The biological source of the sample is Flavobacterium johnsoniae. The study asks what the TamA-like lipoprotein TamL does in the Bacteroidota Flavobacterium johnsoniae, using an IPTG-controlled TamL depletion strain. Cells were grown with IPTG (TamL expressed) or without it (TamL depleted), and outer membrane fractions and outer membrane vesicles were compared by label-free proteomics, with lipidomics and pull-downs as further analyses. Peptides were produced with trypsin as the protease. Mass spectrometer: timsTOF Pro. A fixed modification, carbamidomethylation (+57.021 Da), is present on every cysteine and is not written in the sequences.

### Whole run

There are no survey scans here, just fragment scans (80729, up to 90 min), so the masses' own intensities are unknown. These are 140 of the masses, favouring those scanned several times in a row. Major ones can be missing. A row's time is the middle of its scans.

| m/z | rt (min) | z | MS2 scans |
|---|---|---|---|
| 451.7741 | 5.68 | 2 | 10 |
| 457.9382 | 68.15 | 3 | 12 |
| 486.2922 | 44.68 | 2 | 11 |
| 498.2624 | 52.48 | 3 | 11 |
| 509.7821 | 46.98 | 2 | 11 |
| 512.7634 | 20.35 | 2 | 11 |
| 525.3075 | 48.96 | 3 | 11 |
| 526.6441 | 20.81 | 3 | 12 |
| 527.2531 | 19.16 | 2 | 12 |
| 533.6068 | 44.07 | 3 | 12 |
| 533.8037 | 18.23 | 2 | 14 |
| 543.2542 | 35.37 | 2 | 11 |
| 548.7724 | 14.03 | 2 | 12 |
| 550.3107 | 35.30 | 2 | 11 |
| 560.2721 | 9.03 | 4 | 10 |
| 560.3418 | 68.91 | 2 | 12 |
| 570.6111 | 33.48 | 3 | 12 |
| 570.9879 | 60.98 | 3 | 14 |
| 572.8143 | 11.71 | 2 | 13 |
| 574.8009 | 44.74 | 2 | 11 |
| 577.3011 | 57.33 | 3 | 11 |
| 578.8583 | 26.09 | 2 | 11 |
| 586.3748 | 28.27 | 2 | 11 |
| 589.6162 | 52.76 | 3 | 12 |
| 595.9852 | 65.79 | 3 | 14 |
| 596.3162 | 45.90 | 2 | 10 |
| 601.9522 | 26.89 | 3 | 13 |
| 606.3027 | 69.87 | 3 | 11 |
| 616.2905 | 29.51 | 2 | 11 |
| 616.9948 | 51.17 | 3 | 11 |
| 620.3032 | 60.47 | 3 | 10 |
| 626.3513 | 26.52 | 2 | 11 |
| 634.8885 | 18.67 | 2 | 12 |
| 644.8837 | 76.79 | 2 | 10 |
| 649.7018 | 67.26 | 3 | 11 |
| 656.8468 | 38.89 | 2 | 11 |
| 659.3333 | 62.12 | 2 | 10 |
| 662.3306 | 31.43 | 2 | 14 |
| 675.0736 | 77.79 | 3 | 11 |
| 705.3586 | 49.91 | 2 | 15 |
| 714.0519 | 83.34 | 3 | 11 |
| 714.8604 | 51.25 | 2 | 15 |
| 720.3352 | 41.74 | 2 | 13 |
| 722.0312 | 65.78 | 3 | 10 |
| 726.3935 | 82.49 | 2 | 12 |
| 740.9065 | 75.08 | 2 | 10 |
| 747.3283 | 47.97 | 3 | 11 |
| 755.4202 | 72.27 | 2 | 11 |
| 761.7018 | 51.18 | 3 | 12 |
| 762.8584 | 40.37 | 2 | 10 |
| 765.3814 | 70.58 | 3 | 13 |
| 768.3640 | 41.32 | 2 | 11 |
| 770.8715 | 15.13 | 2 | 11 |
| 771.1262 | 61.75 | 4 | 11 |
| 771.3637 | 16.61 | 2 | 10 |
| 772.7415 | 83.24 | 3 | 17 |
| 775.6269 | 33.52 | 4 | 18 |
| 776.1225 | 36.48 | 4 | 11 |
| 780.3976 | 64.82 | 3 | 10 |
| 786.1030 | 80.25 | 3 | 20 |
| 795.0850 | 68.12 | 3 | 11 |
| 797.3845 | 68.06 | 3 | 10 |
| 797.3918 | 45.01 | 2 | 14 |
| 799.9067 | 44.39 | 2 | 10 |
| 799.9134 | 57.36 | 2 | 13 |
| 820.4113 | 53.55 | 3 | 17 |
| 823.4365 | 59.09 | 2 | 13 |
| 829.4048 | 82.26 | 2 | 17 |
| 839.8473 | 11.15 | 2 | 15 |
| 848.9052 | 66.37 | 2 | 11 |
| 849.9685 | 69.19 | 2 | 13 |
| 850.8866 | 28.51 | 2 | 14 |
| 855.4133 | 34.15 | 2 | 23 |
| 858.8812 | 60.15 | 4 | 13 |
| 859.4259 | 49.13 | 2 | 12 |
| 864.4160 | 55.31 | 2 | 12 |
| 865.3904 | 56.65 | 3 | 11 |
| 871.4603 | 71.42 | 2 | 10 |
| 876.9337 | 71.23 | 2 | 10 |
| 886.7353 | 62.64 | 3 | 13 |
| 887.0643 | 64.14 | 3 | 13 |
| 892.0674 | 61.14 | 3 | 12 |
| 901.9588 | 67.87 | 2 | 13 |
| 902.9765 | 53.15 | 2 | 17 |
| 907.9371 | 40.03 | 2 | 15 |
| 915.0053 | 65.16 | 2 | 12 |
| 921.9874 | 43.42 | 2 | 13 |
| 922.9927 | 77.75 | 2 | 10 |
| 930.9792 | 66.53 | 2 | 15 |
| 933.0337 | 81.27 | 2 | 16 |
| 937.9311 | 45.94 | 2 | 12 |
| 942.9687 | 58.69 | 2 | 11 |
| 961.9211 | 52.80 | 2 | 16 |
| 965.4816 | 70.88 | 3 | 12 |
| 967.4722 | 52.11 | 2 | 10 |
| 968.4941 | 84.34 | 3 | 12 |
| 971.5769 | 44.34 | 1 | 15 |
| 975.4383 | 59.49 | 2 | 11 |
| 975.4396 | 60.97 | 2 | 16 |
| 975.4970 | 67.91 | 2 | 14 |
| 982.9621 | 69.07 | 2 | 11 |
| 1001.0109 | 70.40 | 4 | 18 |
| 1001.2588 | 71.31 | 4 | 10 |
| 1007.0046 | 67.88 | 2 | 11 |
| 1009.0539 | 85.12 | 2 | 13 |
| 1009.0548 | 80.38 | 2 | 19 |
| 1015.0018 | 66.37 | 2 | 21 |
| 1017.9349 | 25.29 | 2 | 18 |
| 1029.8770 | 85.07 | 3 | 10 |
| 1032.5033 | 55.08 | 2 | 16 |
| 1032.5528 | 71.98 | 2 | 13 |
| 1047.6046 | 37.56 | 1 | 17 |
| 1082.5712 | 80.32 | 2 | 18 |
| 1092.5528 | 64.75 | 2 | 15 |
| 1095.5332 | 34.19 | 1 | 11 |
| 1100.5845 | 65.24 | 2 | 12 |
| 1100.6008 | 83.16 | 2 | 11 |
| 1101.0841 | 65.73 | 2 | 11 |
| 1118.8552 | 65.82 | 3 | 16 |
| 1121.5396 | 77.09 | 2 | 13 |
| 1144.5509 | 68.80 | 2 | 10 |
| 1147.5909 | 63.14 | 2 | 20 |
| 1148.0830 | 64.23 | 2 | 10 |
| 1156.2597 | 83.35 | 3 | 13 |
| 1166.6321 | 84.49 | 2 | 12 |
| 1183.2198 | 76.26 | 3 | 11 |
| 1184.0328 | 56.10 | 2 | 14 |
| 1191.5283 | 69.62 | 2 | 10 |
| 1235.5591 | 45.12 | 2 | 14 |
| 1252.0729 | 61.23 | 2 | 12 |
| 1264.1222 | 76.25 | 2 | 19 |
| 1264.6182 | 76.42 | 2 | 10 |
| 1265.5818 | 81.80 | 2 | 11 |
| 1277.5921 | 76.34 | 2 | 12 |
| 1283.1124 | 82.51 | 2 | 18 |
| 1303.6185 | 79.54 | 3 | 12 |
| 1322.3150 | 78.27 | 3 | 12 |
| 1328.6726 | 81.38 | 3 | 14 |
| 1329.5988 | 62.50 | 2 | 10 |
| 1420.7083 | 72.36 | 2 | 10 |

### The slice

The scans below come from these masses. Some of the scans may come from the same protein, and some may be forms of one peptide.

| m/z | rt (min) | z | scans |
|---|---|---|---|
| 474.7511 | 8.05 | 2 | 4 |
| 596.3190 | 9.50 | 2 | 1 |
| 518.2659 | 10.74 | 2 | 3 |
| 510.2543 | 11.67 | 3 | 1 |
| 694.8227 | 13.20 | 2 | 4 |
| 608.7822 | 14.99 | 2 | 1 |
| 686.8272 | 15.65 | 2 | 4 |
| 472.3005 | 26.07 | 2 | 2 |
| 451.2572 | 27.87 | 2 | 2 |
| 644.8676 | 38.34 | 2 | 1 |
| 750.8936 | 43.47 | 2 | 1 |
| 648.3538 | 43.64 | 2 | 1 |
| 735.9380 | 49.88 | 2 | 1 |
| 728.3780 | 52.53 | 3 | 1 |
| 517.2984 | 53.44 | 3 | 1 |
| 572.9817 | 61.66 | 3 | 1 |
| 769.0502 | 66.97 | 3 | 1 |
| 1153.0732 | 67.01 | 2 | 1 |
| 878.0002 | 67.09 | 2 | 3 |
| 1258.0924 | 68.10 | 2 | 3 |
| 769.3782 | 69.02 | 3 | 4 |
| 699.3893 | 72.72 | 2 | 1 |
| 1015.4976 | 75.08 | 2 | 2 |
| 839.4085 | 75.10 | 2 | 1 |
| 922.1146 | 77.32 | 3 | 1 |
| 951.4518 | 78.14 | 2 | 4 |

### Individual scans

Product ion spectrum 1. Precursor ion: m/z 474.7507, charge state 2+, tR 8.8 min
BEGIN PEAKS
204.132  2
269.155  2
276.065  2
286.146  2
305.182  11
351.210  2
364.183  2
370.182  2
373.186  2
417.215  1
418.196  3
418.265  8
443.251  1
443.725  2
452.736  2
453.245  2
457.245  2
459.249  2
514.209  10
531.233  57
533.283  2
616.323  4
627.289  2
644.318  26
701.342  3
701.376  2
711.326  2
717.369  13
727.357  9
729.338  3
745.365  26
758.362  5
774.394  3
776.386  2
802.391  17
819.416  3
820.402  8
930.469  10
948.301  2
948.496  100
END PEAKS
Interpretation: RVCDLTGK, probability 99%
What each peak is: 204.13 -> y2, 276.07 -> CD internal, 305.18 -> y3, 364.18 -> b6-18^2, 373.19 -> b6^2, 418.27 -> y4, 514.21 -> b4-17, 531.23 -> b4, 616.32 -> a5, 627.29 -> b5-17, 644.32 -> b5, 717.37 -> a6, 727.36 -> b6-18, 745.37 -> b6, 774.39 -> a7, 802.39 -> b7, 948.50 -> precursor

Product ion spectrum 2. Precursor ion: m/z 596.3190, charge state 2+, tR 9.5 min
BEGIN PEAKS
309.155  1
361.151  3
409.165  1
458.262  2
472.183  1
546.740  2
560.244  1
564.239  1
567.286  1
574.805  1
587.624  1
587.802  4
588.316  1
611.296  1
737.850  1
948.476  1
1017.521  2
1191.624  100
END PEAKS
Interpretation: SRVCDLTGKR, probability 60%; anything else, probability 40%
What each peak is: 587.80 -> precursor-17^2, 948.48 -> y8, 1017.52 -> b9, 1191.62 -> precursor

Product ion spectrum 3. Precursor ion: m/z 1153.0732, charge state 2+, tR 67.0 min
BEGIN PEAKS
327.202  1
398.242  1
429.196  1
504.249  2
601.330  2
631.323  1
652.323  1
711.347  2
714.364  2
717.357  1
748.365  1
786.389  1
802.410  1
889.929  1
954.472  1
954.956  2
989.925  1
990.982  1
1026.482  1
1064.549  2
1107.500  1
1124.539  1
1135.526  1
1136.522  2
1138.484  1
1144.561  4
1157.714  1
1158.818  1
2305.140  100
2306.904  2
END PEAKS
Interpretation: GGVLAMANSGPATNGSQFFITHK, probability 60%; anything else, probability 40%
What each peak is: 327.20 -> b4, 398.24 -> b5, 631.32 -> y11-18^2, 714.36 -> b8, 954.47 -> y18^2, 1064.55 -> y9, 1144.56 -> precursor-17^2, 2305.14 -> precursor

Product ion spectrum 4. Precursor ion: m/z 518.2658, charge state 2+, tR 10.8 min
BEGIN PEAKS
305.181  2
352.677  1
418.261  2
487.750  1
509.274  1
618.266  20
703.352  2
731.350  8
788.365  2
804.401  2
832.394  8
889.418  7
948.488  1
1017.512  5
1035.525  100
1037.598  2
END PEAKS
Against scan 1, this peptide measures about 87.03 Da heavier. Shared peaks include that scan's y3 and y4. Moved by the same mass: that scan's b4 to 618.27 (b5 here), b5 to 731.35 (b6 here), b6 to 832.39 (b7 here), b7 to 889.42 (b8 here).
Interpretation: SRVCDLTGK, probability 99%
What each peak is: 305.18 -> y3, 418.26 -> y4, 618.27 -> b5, 703.35 -> a6, 731.35 -> b6, 804.40 -> a7, 832.39 -> b7, 889.42 -> b8, 948.49 -> y8, 1035.53 -> precursor

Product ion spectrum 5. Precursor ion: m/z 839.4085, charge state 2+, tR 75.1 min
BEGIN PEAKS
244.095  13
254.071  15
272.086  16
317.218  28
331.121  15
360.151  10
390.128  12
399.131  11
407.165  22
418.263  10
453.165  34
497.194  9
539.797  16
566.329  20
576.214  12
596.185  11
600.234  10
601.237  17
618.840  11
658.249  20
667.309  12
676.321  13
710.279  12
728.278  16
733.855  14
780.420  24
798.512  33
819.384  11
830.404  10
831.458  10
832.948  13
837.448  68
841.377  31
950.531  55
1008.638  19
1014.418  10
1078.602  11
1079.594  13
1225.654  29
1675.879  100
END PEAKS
Interpretation: DSSYFQLGNTFTLGK, probability 99%
What each peak is: 272.09 -> b3-18, 317.22 -> y3, 418.26 -> y4, 453.17 -> b4, 539.80 -> y10^2, 600.23 -> b5, 710.28 -> b6-18, 728.28 -> b6, 780.42 -> y7, 830.40 -> precursor-18^2, 837.45 -> y8, 841.38 -> b7, 950.53 -> y9, 1078.60 -> y10, 1225.65 -> y11

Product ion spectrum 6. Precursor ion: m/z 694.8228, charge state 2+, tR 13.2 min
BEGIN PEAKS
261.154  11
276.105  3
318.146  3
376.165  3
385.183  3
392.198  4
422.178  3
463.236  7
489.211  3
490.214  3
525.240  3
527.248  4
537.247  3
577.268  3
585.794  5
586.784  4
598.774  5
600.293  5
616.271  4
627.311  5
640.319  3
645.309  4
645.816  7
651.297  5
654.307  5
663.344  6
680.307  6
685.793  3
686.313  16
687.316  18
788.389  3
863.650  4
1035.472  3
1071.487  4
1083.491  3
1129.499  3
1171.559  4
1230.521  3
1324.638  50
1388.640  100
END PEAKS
Interpretation: AM[Oxidation]VGNNVSHAMNK, probability 99%
What each peak is: 261.15 -> y2, 318.15 -> b3, 385.18 -> y7-17^2, 392.20 -> y3, 463.24 -> y4, 489.21 -> b5, 527.25 -> y10-18^2, 577.27 -> y11-17^2, 585.79 -> y11^2, 600.29 -> y5, 686.31 -> precursor-17^2, 687.32 -> y6, 1071.49 -> y10, 1388.64 -> precursor

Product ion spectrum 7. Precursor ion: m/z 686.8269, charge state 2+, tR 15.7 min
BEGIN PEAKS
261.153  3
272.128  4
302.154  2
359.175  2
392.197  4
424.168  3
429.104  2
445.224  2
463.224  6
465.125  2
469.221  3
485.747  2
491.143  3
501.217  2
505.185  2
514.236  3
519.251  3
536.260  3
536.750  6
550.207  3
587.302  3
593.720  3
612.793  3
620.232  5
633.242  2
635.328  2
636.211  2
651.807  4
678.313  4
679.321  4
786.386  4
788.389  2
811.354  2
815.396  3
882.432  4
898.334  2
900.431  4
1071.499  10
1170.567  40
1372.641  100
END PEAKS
Relative to scan 6, the neutral mass is about 15.99 Da lighter. Shared peaks include that scan's y2, y3, y4 and y10. Shifted by that mass: scan 6's b3 to 302.15.
Interpretation: AMVGNNVSHAMNK, probability 99%
What each peak is: 261.15 -> y2, 302.15 -> b3, 359.18 -> b4, 392.20 -> y3, 445.22 -> y4-18, 463.22 -> y4, 536.26 -> y10^2, 678.31 -> precursor-17^2, 786.39 -> y7, 882.43 -> y8-18, 900.43 -> y8, 1071.50 -> y10, 1170.57 -> y11, 1372.64 -> precursor

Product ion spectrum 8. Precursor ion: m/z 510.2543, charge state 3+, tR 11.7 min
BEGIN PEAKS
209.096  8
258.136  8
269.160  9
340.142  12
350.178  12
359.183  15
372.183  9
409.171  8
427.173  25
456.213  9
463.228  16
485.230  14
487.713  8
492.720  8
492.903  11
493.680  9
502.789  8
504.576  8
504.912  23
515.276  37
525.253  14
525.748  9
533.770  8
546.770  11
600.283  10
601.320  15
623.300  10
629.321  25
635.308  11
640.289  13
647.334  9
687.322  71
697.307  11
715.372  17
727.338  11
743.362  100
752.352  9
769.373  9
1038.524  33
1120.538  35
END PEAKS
Relative to scan 6, this peptide measures about 140.11 Da heavier. Recurring here: scan 6's y4, y5 and y6. Moved by the same mass: that scan's b5 to 629.32 (b6 here).
Interpretation: RAMVGNNVSHAMNK, probability 99%
What each peak is: 340.14 -> HAM internal, 359.18 -> b3, 372.18 -> b7^2, 427.17 -> SHAM internal, 463.23 -> y4, 504.58 -> precursor-17^3, 515.28 -> b5, 525.25 -> b10-17^2, 533.77 -> b10^2, 600.28 -> y5, 601.32 -> a6, 629.32 -> b6, 687.32 -> y6, 743.36 -> b7, 769.37 -> y7-17, 1120.54 -> b11-17

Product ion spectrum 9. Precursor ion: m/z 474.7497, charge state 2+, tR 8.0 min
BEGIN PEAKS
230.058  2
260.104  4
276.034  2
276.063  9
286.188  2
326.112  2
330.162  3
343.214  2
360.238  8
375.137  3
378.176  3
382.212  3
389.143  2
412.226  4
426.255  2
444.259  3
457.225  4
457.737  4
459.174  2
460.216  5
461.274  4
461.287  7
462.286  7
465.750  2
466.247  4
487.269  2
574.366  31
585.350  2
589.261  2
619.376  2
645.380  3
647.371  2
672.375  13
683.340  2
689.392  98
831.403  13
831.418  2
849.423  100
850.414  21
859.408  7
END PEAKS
Interpretation: VCDLTGKR, probability 99%
What each peak is: 260.10 -> b2, 276.06 -> CD internal, 286.19 -> y2-17, 330.16 -> DLT internal, 343.21 -> y3-17, 360.24 -> y3, 375.14 -> b3, 444.26 -> y4-17, 461.29 -> y4, 465.75 -> precursor-18^2, 574.37 -> y5, 589.26 -> b5, 672.38 -> y6-17, 689.39 -> y6, 831.42 -> y7-18, 849.42 -> y7

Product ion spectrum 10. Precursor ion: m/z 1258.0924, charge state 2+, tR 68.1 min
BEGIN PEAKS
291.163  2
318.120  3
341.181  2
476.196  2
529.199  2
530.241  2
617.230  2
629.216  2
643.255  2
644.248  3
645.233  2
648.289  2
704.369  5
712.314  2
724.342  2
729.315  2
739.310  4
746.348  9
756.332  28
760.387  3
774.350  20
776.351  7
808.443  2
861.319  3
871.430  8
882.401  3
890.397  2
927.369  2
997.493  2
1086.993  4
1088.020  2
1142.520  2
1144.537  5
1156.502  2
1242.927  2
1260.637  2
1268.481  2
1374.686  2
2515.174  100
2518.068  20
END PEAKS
Interpretation: DNICGTIPPSSPNVTEEWVGASGK, probability 60%; anything else, probability 40%
What each peak is: 291.16 -> y3, 643.26 -> b6-18, 704.37 -> y7, 756.33 -> b7-18, 774.35 -> b7, 871.43 -> y17^2, 1142.52 -> b11, 2515.17 -> precursor

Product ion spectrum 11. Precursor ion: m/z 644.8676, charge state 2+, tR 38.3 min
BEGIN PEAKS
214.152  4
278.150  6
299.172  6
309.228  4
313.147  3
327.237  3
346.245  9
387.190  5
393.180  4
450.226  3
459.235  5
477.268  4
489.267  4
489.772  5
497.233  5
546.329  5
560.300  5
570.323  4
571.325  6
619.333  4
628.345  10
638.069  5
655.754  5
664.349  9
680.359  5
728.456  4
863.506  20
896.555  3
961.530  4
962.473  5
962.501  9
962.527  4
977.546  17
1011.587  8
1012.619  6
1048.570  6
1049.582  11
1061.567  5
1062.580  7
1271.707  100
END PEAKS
Interpretation: KVVGLQTAVDMK, probability 65%; anything else, probability 35%
What each peak is: 278.15 -> y2, 309.23 -> b3-18, 327.24 -> b3, 393.18 -> y3, 896.56 -> b9, 962.50 -> y9, 1011.59 -> b10, 1061.57 -> y10

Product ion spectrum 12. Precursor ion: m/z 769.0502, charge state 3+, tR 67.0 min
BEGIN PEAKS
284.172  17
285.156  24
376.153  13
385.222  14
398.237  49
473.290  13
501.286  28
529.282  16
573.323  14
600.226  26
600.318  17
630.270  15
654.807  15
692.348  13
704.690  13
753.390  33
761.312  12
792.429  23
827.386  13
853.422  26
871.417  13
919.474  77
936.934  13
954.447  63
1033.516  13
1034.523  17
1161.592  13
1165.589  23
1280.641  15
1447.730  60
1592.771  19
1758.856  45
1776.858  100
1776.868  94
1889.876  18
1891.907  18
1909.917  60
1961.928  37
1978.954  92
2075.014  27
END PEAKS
Interpretation: GGVLAMANSGPATNGSQFFITHK, probability 90%
What each peak is: 284.17 -> y2, 385.22 -> y3, 398.24 -> b5, 501.29 -> a6, 529.28 -> b6, 600.32 -> b7, 792.43 -> y6, 853.42 -> y16^2, 954.45 -> y18^2, 1447.73 -> y13, 1758.86 -> y17-18, 1776.87 -> y17, 1889.88 -> y18-18, 1961.93 -> y19-17, 1978.95 -> y19, 2075.01 -> y20-17

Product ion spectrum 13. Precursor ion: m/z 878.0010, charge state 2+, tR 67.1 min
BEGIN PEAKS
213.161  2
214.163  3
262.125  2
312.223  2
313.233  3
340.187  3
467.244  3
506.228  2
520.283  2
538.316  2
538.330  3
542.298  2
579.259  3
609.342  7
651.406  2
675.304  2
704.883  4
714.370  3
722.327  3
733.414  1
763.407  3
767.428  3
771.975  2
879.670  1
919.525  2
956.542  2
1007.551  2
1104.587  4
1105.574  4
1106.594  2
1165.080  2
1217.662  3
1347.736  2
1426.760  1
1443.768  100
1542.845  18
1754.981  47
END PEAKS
Interpretation: LVVPEINASVLTKEDK, probability 90%
What each peak is: 213.16 -> b2, 312.22 -> b3, 340.19 -> PEI internal, 538.33 -> b5, 609.34 -> y11^2, 651.41 -> b6, 733.41 -> y6, 763.41 -> y14-17^2, 919.53 -> y8, 1104.59 -> y10, 1217.66 -> y11, 1426.76 -> y13-17, 1443.77 -> y13, 1542.85 -> y14

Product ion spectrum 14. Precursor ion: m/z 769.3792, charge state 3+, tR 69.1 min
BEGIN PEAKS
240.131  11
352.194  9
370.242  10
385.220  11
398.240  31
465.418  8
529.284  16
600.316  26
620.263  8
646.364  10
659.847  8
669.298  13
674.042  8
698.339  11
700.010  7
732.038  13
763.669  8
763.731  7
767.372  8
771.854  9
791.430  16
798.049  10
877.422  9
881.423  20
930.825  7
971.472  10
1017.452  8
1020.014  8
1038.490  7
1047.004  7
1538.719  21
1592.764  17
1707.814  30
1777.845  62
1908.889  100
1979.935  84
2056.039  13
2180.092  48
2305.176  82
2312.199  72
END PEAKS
Against scan 12, this peptide measures about 0.99 Da heavier. Shared peaks include scan 12's b5, b6, b7 and y3. Shifted by that mass: scan 12's y17 to 1777.85, y19 to 1979.94.
Interpretation: GGVLAMANSGPATN[Deamidated]GSQFFITHK, probability 50%; GGVLAMANSGPATNGSQ[Deamidated]FFITHK, probability 10%; anything else, probability 40%
What each peak is for the first candidate: 370.24 -> a5, 385.22 -> y3, 398.24 -> b5, 529.28 -> b6, 600.32 -> b7, 698.34 -> y20^3, 1038.49 -> y20-17^2, 1047.00 -> y20^2, 1592.76 -> y15, 1777.85 -> y17, 1908.89 -> y18, 1979.94 -> y19

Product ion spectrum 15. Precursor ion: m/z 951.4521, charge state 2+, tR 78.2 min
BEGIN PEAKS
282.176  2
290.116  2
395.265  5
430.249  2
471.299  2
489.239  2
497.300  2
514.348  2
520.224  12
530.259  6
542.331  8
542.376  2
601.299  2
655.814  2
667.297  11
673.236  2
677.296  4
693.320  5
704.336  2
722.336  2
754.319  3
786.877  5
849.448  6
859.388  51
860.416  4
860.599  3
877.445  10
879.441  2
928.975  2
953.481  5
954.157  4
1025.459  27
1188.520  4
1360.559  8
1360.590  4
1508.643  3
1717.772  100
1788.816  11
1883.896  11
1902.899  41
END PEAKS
Interpretation: LAPIFGDYPFNFKDEE, probability 99%
What each peak is: 282.18 -> b3, 395.27 -> b4, 520.22 -> y4, 530.26 -> PIFGD internal, 542.33 -> b5, 667.30 -> y5, 693.32 -> PIFGDY internal, 754.32 -> y12^2, 849.45 -> a8, 859.39 -> y14^2, 877.45 -> b8, 1025.46 -> y8, 1188.52 -> y9, 1360.56 -> y11, 1717.77 -> y14, 1788.82 -> y15

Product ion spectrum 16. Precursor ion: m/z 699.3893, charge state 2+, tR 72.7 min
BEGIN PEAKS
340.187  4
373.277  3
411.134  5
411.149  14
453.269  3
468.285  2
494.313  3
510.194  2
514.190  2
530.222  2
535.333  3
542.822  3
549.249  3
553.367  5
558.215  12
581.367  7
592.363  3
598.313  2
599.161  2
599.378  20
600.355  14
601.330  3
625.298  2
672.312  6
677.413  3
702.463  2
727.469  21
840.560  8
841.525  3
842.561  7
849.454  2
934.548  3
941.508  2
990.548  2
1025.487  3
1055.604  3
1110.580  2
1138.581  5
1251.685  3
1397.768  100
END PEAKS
Interpretation: [Gln->pyro-Glu]-QSPDFLKPELLK, probability 99%
What each peak is: 340.19 -> PEL internal, 373.28 -> y3, 411.15 -> b4, 453.27 -> PELL internal, 494.31 -> y8^2, 530.22 -> a5, 542.82 -> y9-18^2, 558.22 -> b5, 581.37 -> y5-18, 599.38 -> y5, 600.36 -> y10^2, 601.33 -> PDFLK internal, 727.47 -> y6, 840.56 -> y7, 1025.49 -> b9, 1110.58 -> a10, 1138.58 -> b10, 1251.69 -> b11, 1397.77 -> precursor

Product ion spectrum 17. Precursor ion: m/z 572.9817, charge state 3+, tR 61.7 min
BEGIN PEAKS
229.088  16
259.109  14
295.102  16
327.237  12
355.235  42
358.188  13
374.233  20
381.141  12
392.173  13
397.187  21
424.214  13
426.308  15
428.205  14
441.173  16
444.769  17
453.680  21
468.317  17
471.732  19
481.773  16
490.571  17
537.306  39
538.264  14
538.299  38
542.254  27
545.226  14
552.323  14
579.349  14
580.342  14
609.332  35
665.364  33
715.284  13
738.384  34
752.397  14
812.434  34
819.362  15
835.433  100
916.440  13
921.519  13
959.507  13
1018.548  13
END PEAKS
Interpretation: VKVVINNDPEAPFFK, probability 90%
What each peak is: 327.24 -> b3, 426.31 -> b4, 441.17 -> NNDP internal, 481.77 -> b9-17^2, 538.30 -> y4, 609.33 -> y5, 738.38 -> y6, 835.43 -> y7

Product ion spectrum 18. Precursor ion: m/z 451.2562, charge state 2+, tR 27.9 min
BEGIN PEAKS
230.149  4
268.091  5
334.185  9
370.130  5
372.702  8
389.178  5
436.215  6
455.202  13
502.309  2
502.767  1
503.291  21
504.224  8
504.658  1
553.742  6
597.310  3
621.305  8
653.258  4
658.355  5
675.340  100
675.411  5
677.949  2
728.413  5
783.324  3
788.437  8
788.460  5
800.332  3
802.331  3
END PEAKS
Interpretation: ILGDNTIR, probability 50%; anything else, probability 50%
What each peak is: 503.29 -> y4, 675.34 -> y6, 788.44 -> y7

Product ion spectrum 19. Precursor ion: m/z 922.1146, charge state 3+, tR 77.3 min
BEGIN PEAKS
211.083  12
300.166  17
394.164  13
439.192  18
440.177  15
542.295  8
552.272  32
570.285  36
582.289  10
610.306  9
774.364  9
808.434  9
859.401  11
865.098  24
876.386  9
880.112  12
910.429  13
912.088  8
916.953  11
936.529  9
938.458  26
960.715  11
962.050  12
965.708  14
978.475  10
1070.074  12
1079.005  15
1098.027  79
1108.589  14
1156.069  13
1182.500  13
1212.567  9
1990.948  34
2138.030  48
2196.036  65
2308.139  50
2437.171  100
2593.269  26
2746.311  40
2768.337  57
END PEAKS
Interpretation: GNGVEIGFDYLDNVYGDKNIFSTAR, probability 90%
What each peak is: 211.08 -> b3-18, 439.19 -> b5-18, 440.18 -> b5-17, 542.30 -> a6, 552.27 -> b6-18, 570.29 -> b6, 808.43 -> y7, 865.10 -> y23^3, 936.53 -> y8, 938.46 -> y16^2, 1098.03 -> y19^2, 1108.59 -> y10, 1990.95 -> y17, 2138.03 -> y18, 2308.14 -> y20, 2437.17 -> y21, 2593.27 -> y23

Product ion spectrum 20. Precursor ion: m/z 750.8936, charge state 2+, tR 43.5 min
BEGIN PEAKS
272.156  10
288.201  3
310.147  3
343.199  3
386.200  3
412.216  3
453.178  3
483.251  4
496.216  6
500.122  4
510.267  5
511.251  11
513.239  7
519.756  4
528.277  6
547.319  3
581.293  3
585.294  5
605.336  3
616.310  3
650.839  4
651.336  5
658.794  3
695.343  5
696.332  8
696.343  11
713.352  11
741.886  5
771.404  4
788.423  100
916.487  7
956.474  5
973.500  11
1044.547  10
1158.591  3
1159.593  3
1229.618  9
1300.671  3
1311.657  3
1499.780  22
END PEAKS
Interpretation: unassigned

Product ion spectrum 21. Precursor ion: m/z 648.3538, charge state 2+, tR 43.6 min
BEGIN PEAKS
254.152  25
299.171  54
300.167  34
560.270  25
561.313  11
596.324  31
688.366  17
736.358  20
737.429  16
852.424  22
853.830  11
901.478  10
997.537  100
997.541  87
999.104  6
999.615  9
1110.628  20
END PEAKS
Interpretation: NALPYLADKYK, probability 90%
What each peak is: 299.17 -> b3, 560.27 -> PYLAD internal, 688.37 -> PYLADK internal, 737.43 -> y6, 997.54 -> y8, 1110.63 -> y9

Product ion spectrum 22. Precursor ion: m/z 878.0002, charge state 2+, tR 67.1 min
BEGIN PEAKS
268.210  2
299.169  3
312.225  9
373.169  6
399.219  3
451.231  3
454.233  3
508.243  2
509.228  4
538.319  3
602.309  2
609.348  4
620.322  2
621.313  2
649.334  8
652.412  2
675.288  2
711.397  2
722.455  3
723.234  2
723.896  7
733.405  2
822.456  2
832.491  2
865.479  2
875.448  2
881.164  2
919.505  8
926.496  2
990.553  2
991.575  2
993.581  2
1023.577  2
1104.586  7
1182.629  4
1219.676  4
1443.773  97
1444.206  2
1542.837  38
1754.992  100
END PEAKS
The same precursor as scan 13 and at about the same time. Recurring here: that scan's b3, b5, y6, y8, y10, y11^2, y13 and y14.
Interpretation: LVVPEINASVLTKEDK, probability 99%
What each peak is: 299.17 -> INA internal, 312.23 -> b3, 373.17 -> y3-18, 538.32 -> b5, 602.31 -> y5-18, 609.35 -> y11^2, 620.32 -> y5, 733.41 -> y6, 832.49 -> y7, 919.51 -> y8, 990.55 -> y9, 1104.59 -> y10, 1219.68 -> b12-17, 1443.77 -> y13, 1542.84 -> y14, 1754.99 -> precursor

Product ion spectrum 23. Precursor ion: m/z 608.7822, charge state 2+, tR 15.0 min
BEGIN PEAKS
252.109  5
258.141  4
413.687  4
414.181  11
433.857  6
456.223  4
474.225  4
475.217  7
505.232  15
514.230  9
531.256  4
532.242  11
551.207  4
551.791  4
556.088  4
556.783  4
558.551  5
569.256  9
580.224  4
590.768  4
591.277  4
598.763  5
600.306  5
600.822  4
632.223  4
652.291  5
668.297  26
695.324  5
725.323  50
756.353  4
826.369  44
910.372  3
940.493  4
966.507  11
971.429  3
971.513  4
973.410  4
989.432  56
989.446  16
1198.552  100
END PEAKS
Interpretation: QVYTGYSNER, probability 99%
What each peak is: 413.69 -> y7^2, 474.23 -> b4-18, 475.22 -> b4-17, 505.23 -> y4, 531.26 -> b5-18, 532.24 -> b5-17, 668.30 -> y5, 725.32 -> y6, 826.37 -> y7, 971.43 -> y8-18, 989.43 -> y8

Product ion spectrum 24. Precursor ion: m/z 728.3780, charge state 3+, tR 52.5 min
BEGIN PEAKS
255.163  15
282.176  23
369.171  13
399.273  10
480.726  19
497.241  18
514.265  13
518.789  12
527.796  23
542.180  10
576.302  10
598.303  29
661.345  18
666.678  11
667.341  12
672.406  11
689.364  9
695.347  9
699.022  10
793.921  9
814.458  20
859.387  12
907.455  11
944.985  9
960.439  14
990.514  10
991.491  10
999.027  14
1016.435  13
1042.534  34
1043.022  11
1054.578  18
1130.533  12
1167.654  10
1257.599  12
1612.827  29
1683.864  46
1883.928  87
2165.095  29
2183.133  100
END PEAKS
Interpretation: VSLAEANKLQLGTMETANHR, probability 90%
What each peak is: 282.18 -> b3-18, 518.79 -> b10-18^2, 527.80 -> b10^2, 598.30 -> y5, 667.34 -> b7-18, 990.51 -> y18-17^2, 999.03 -> y18^2, 1042.53 -> y19^2, 1054.58 -> b10, 1167.65 -> b11, 1257.60 -> y11, 1612.83 -> y14, 1683.86 -> y15, 1883.93 -> y17

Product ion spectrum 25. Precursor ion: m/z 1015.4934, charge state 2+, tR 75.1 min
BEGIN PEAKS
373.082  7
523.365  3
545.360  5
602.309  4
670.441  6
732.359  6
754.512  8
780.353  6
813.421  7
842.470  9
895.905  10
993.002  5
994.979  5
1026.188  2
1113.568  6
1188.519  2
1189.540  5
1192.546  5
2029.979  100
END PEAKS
Interpretation: KLAPIFGDYPFNFKDEE, probability 60%; anything else, probability 40%
What each peak is: 523.37 -> b5, 670.44 -> b6, 842.47 -> b8, 1188.52 -> y9, 2029.98 -> precursor

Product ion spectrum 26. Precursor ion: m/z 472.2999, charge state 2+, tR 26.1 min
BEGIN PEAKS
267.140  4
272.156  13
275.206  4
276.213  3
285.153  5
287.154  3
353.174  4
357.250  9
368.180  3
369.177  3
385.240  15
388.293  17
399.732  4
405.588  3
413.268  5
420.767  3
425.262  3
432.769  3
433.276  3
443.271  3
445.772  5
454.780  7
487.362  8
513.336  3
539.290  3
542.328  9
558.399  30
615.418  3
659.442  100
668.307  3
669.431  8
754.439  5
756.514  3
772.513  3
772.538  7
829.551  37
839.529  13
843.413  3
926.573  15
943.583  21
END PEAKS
Interpretation: NGITAVLKK, probability 99%
What each peak is: 267.14 -> b3-18, 275.21 -> y2, 285.15 -> b3, 369.18 -> b4-17, 388.29 -> y3, 487.36 -> y4, 539.29 -> b6-17, 558.40 -> y5, 659.44 -> y6, 772.54 -> y7, 829.55 -> y8

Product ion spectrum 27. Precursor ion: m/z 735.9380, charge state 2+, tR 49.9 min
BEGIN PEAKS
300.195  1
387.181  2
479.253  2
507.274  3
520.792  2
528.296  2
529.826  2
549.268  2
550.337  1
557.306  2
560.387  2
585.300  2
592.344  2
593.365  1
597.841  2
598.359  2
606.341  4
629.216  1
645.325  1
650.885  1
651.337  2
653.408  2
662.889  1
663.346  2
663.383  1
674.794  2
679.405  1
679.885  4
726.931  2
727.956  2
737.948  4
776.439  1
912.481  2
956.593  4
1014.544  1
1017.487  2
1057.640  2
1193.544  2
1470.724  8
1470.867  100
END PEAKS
Interpretation: IGDKTFIHTVVLK, probability 99%
What each peak is: 507.27 -> b9^2, 593.37 -> y10^2, 606.34 -> b11^2, 645.33 -> b6-17, 650.89 -> y11^2, 662.89 -> b12^2, 726.93 -> precursor-18^2, 912.48 -> b8, 956.59 -> y8, 1057.64 -> y9, 1470.87 -> precursor

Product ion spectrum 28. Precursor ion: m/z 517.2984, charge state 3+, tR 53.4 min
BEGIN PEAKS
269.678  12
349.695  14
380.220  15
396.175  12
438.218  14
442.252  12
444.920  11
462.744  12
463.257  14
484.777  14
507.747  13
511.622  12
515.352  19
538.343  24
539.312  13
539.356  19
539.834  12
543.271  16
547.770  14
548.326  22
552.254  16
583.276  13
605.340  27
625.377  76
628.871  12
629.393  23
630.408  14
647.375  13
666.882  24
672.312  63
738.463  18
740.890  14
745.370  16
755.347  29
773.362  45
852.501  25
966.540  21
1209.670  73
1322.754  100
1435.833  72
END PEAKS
Interpretation: NLIDKNNISHLIR, probability 99%
What each peak is: 269.68 -> y4^2, 349.70 -> b6^2, 463.26 -> b8^2, 511.62 -> precursor-17^3, 538.34 -> y4, 539.31 -> y9-17^2, 605.34 -> y10^2, 625.38 -> y5, 738.46 -> y6, 852.50 -> y7, 966.54 -> y8, 1209.67 -> y10, 1322.75 -> y11, 1435.83 -> y12
Probable co-eluting peptide: AMRPSETFNAIIAK, charge 3, m/z 516.94; its peaks: 515.35 -> y5, 543.27 -> b5, 629.39 -> y6, 672.31 -> b6, 773.36 -> b7

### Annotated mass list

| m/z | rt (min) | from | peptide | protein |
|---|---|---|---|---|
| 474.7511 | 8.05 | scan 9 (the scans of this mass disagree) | VCDLTGKR | rpmB |
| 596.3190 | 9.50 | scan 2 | SRVCDLTGKR (uncertain) | rpmB, if the peptide is right |
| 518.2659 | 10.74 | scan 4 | SRVCDLTGK | rpmB |
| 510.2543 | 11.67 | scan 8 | RAMVGNNVSHAMNK | rpmB |
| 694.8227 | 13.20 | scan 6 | AM[Oxidation]VGNNVSHAMNK | rpmB |
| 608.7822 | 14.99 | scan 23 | QVYTGYSNER | CubicO group peptidase, beta-lactamase class C family (A0A1M5J2I6) |
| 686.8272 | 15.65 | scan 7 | AMVGNNVSHAMNK | rpmB |
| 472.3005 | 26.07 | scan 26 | NGITAVLKK | rpmB |
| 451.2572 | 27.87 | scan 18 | ILGDNTIR (uncertain) | asd, if the peptide is right |
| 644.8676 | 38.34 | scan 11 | KVVGLQTAVDMK (uncertain) | asd, if the peptide is right |
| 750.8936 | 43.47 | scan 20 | unlabelled | - |
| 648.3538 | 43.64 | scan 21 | NALPYLADKYK | HEAT repeat domain-containing protein (A5FH44) |
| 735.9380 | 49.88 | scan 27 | IGDKTFIHTVVLK | Hypothetical lipoprotein (A5FGY9) |
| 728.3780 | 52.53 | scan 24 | VSLAEANKLQLGTMETANHR | kduI |
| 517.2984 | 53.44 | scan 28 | NLIDKNNISHLIR | HEAT repeat domain-containing protein (A5FH44) |
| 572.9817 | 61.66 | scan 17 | VKVVINNDPEAPFFK | Electron transfer flavoprotein, alpha subunit (A5FJW0) |
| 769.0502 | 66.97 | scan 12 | GGVLAMANSGPATNGSQFFITHK | ppiB |
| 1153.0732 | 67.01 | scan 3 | GGVLAMANSGPATNGSQFFITHK (uncertain) | ppiB, if the peptide is right |
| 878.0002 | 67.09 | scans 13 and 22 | LVVPEINASVLTKEDK | asd |
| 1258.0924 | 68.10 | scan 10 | DNICGTIPPSSPNVTEEWVGASGK (uncertain) | Hypothetical lipoprotein (A5FGY9), if the peptide is right |
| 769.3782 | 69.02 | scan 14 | GGVLAMANSGPATN[Deamidated]GSQFFITHK (uncertain) | ppiB, if the peptide is right |
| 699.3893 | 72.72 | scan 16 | [Gln->pyro-Glu]-QSPDFLKPELLK | CubicO group peptidase, beta-lactamase class C family (A0A1M5J2I6) |
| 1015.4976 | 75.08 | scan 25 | KLAPIFGDYPFNFKDEE (uncertain) | CubicO group peptidase, beta-lactamase class C family (A0A1M5J2I6), if the peptide is right |
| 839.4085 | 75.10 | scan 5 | DSSYFQLGNTFTLGK | Hypothetical lipoprotein (A5FGY9) |
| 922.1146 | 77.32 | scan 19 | GNGVEIGFDYLDNVYGDKNIFSTAR | CubicO group peptidase, beta-lactamase class C family (A0A1M5J2I6) |
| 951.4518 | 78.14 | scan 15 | LAPIFGDYPFNFKDEE | CubicO group peptidase, beta-lactamase class C family (A0A1M5J2I6) |

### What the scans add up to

- Scans 1, 4, 6, 7, 8, 9 and 26: 6 peptides of Large ribosomal subunit protein bL28 (rpmB, A5F9Z1). These scans cover residues 2-24 and 62-70 of its 78 residues. Scan 2 may belong here too.
- Scans 5 and 27: 2 peptides of Hypothetical lipoprotein (Fjoh_2510, A5FGY9). These scans cover residues 297-309 and 316-330 of its 335 residues. Scan 10 may belong here too.
- Scans 15, 16, 19 and 23: 4 peptides of CubicO group peptidase, beta-lactamase class C family (SAMN05444388_102346, A0A1M5J2I6). These scans cover residues 266-290, 300-321 and 383-398 of its 398 residues. Scan 25 may belong here too.
- Scans 21 and 28: 2 peptides of HEAT repeat domain-containing protein (Fjoh_2446, A5FH44). These scans cover residues 32-44 and 135-145 of its 199 residues.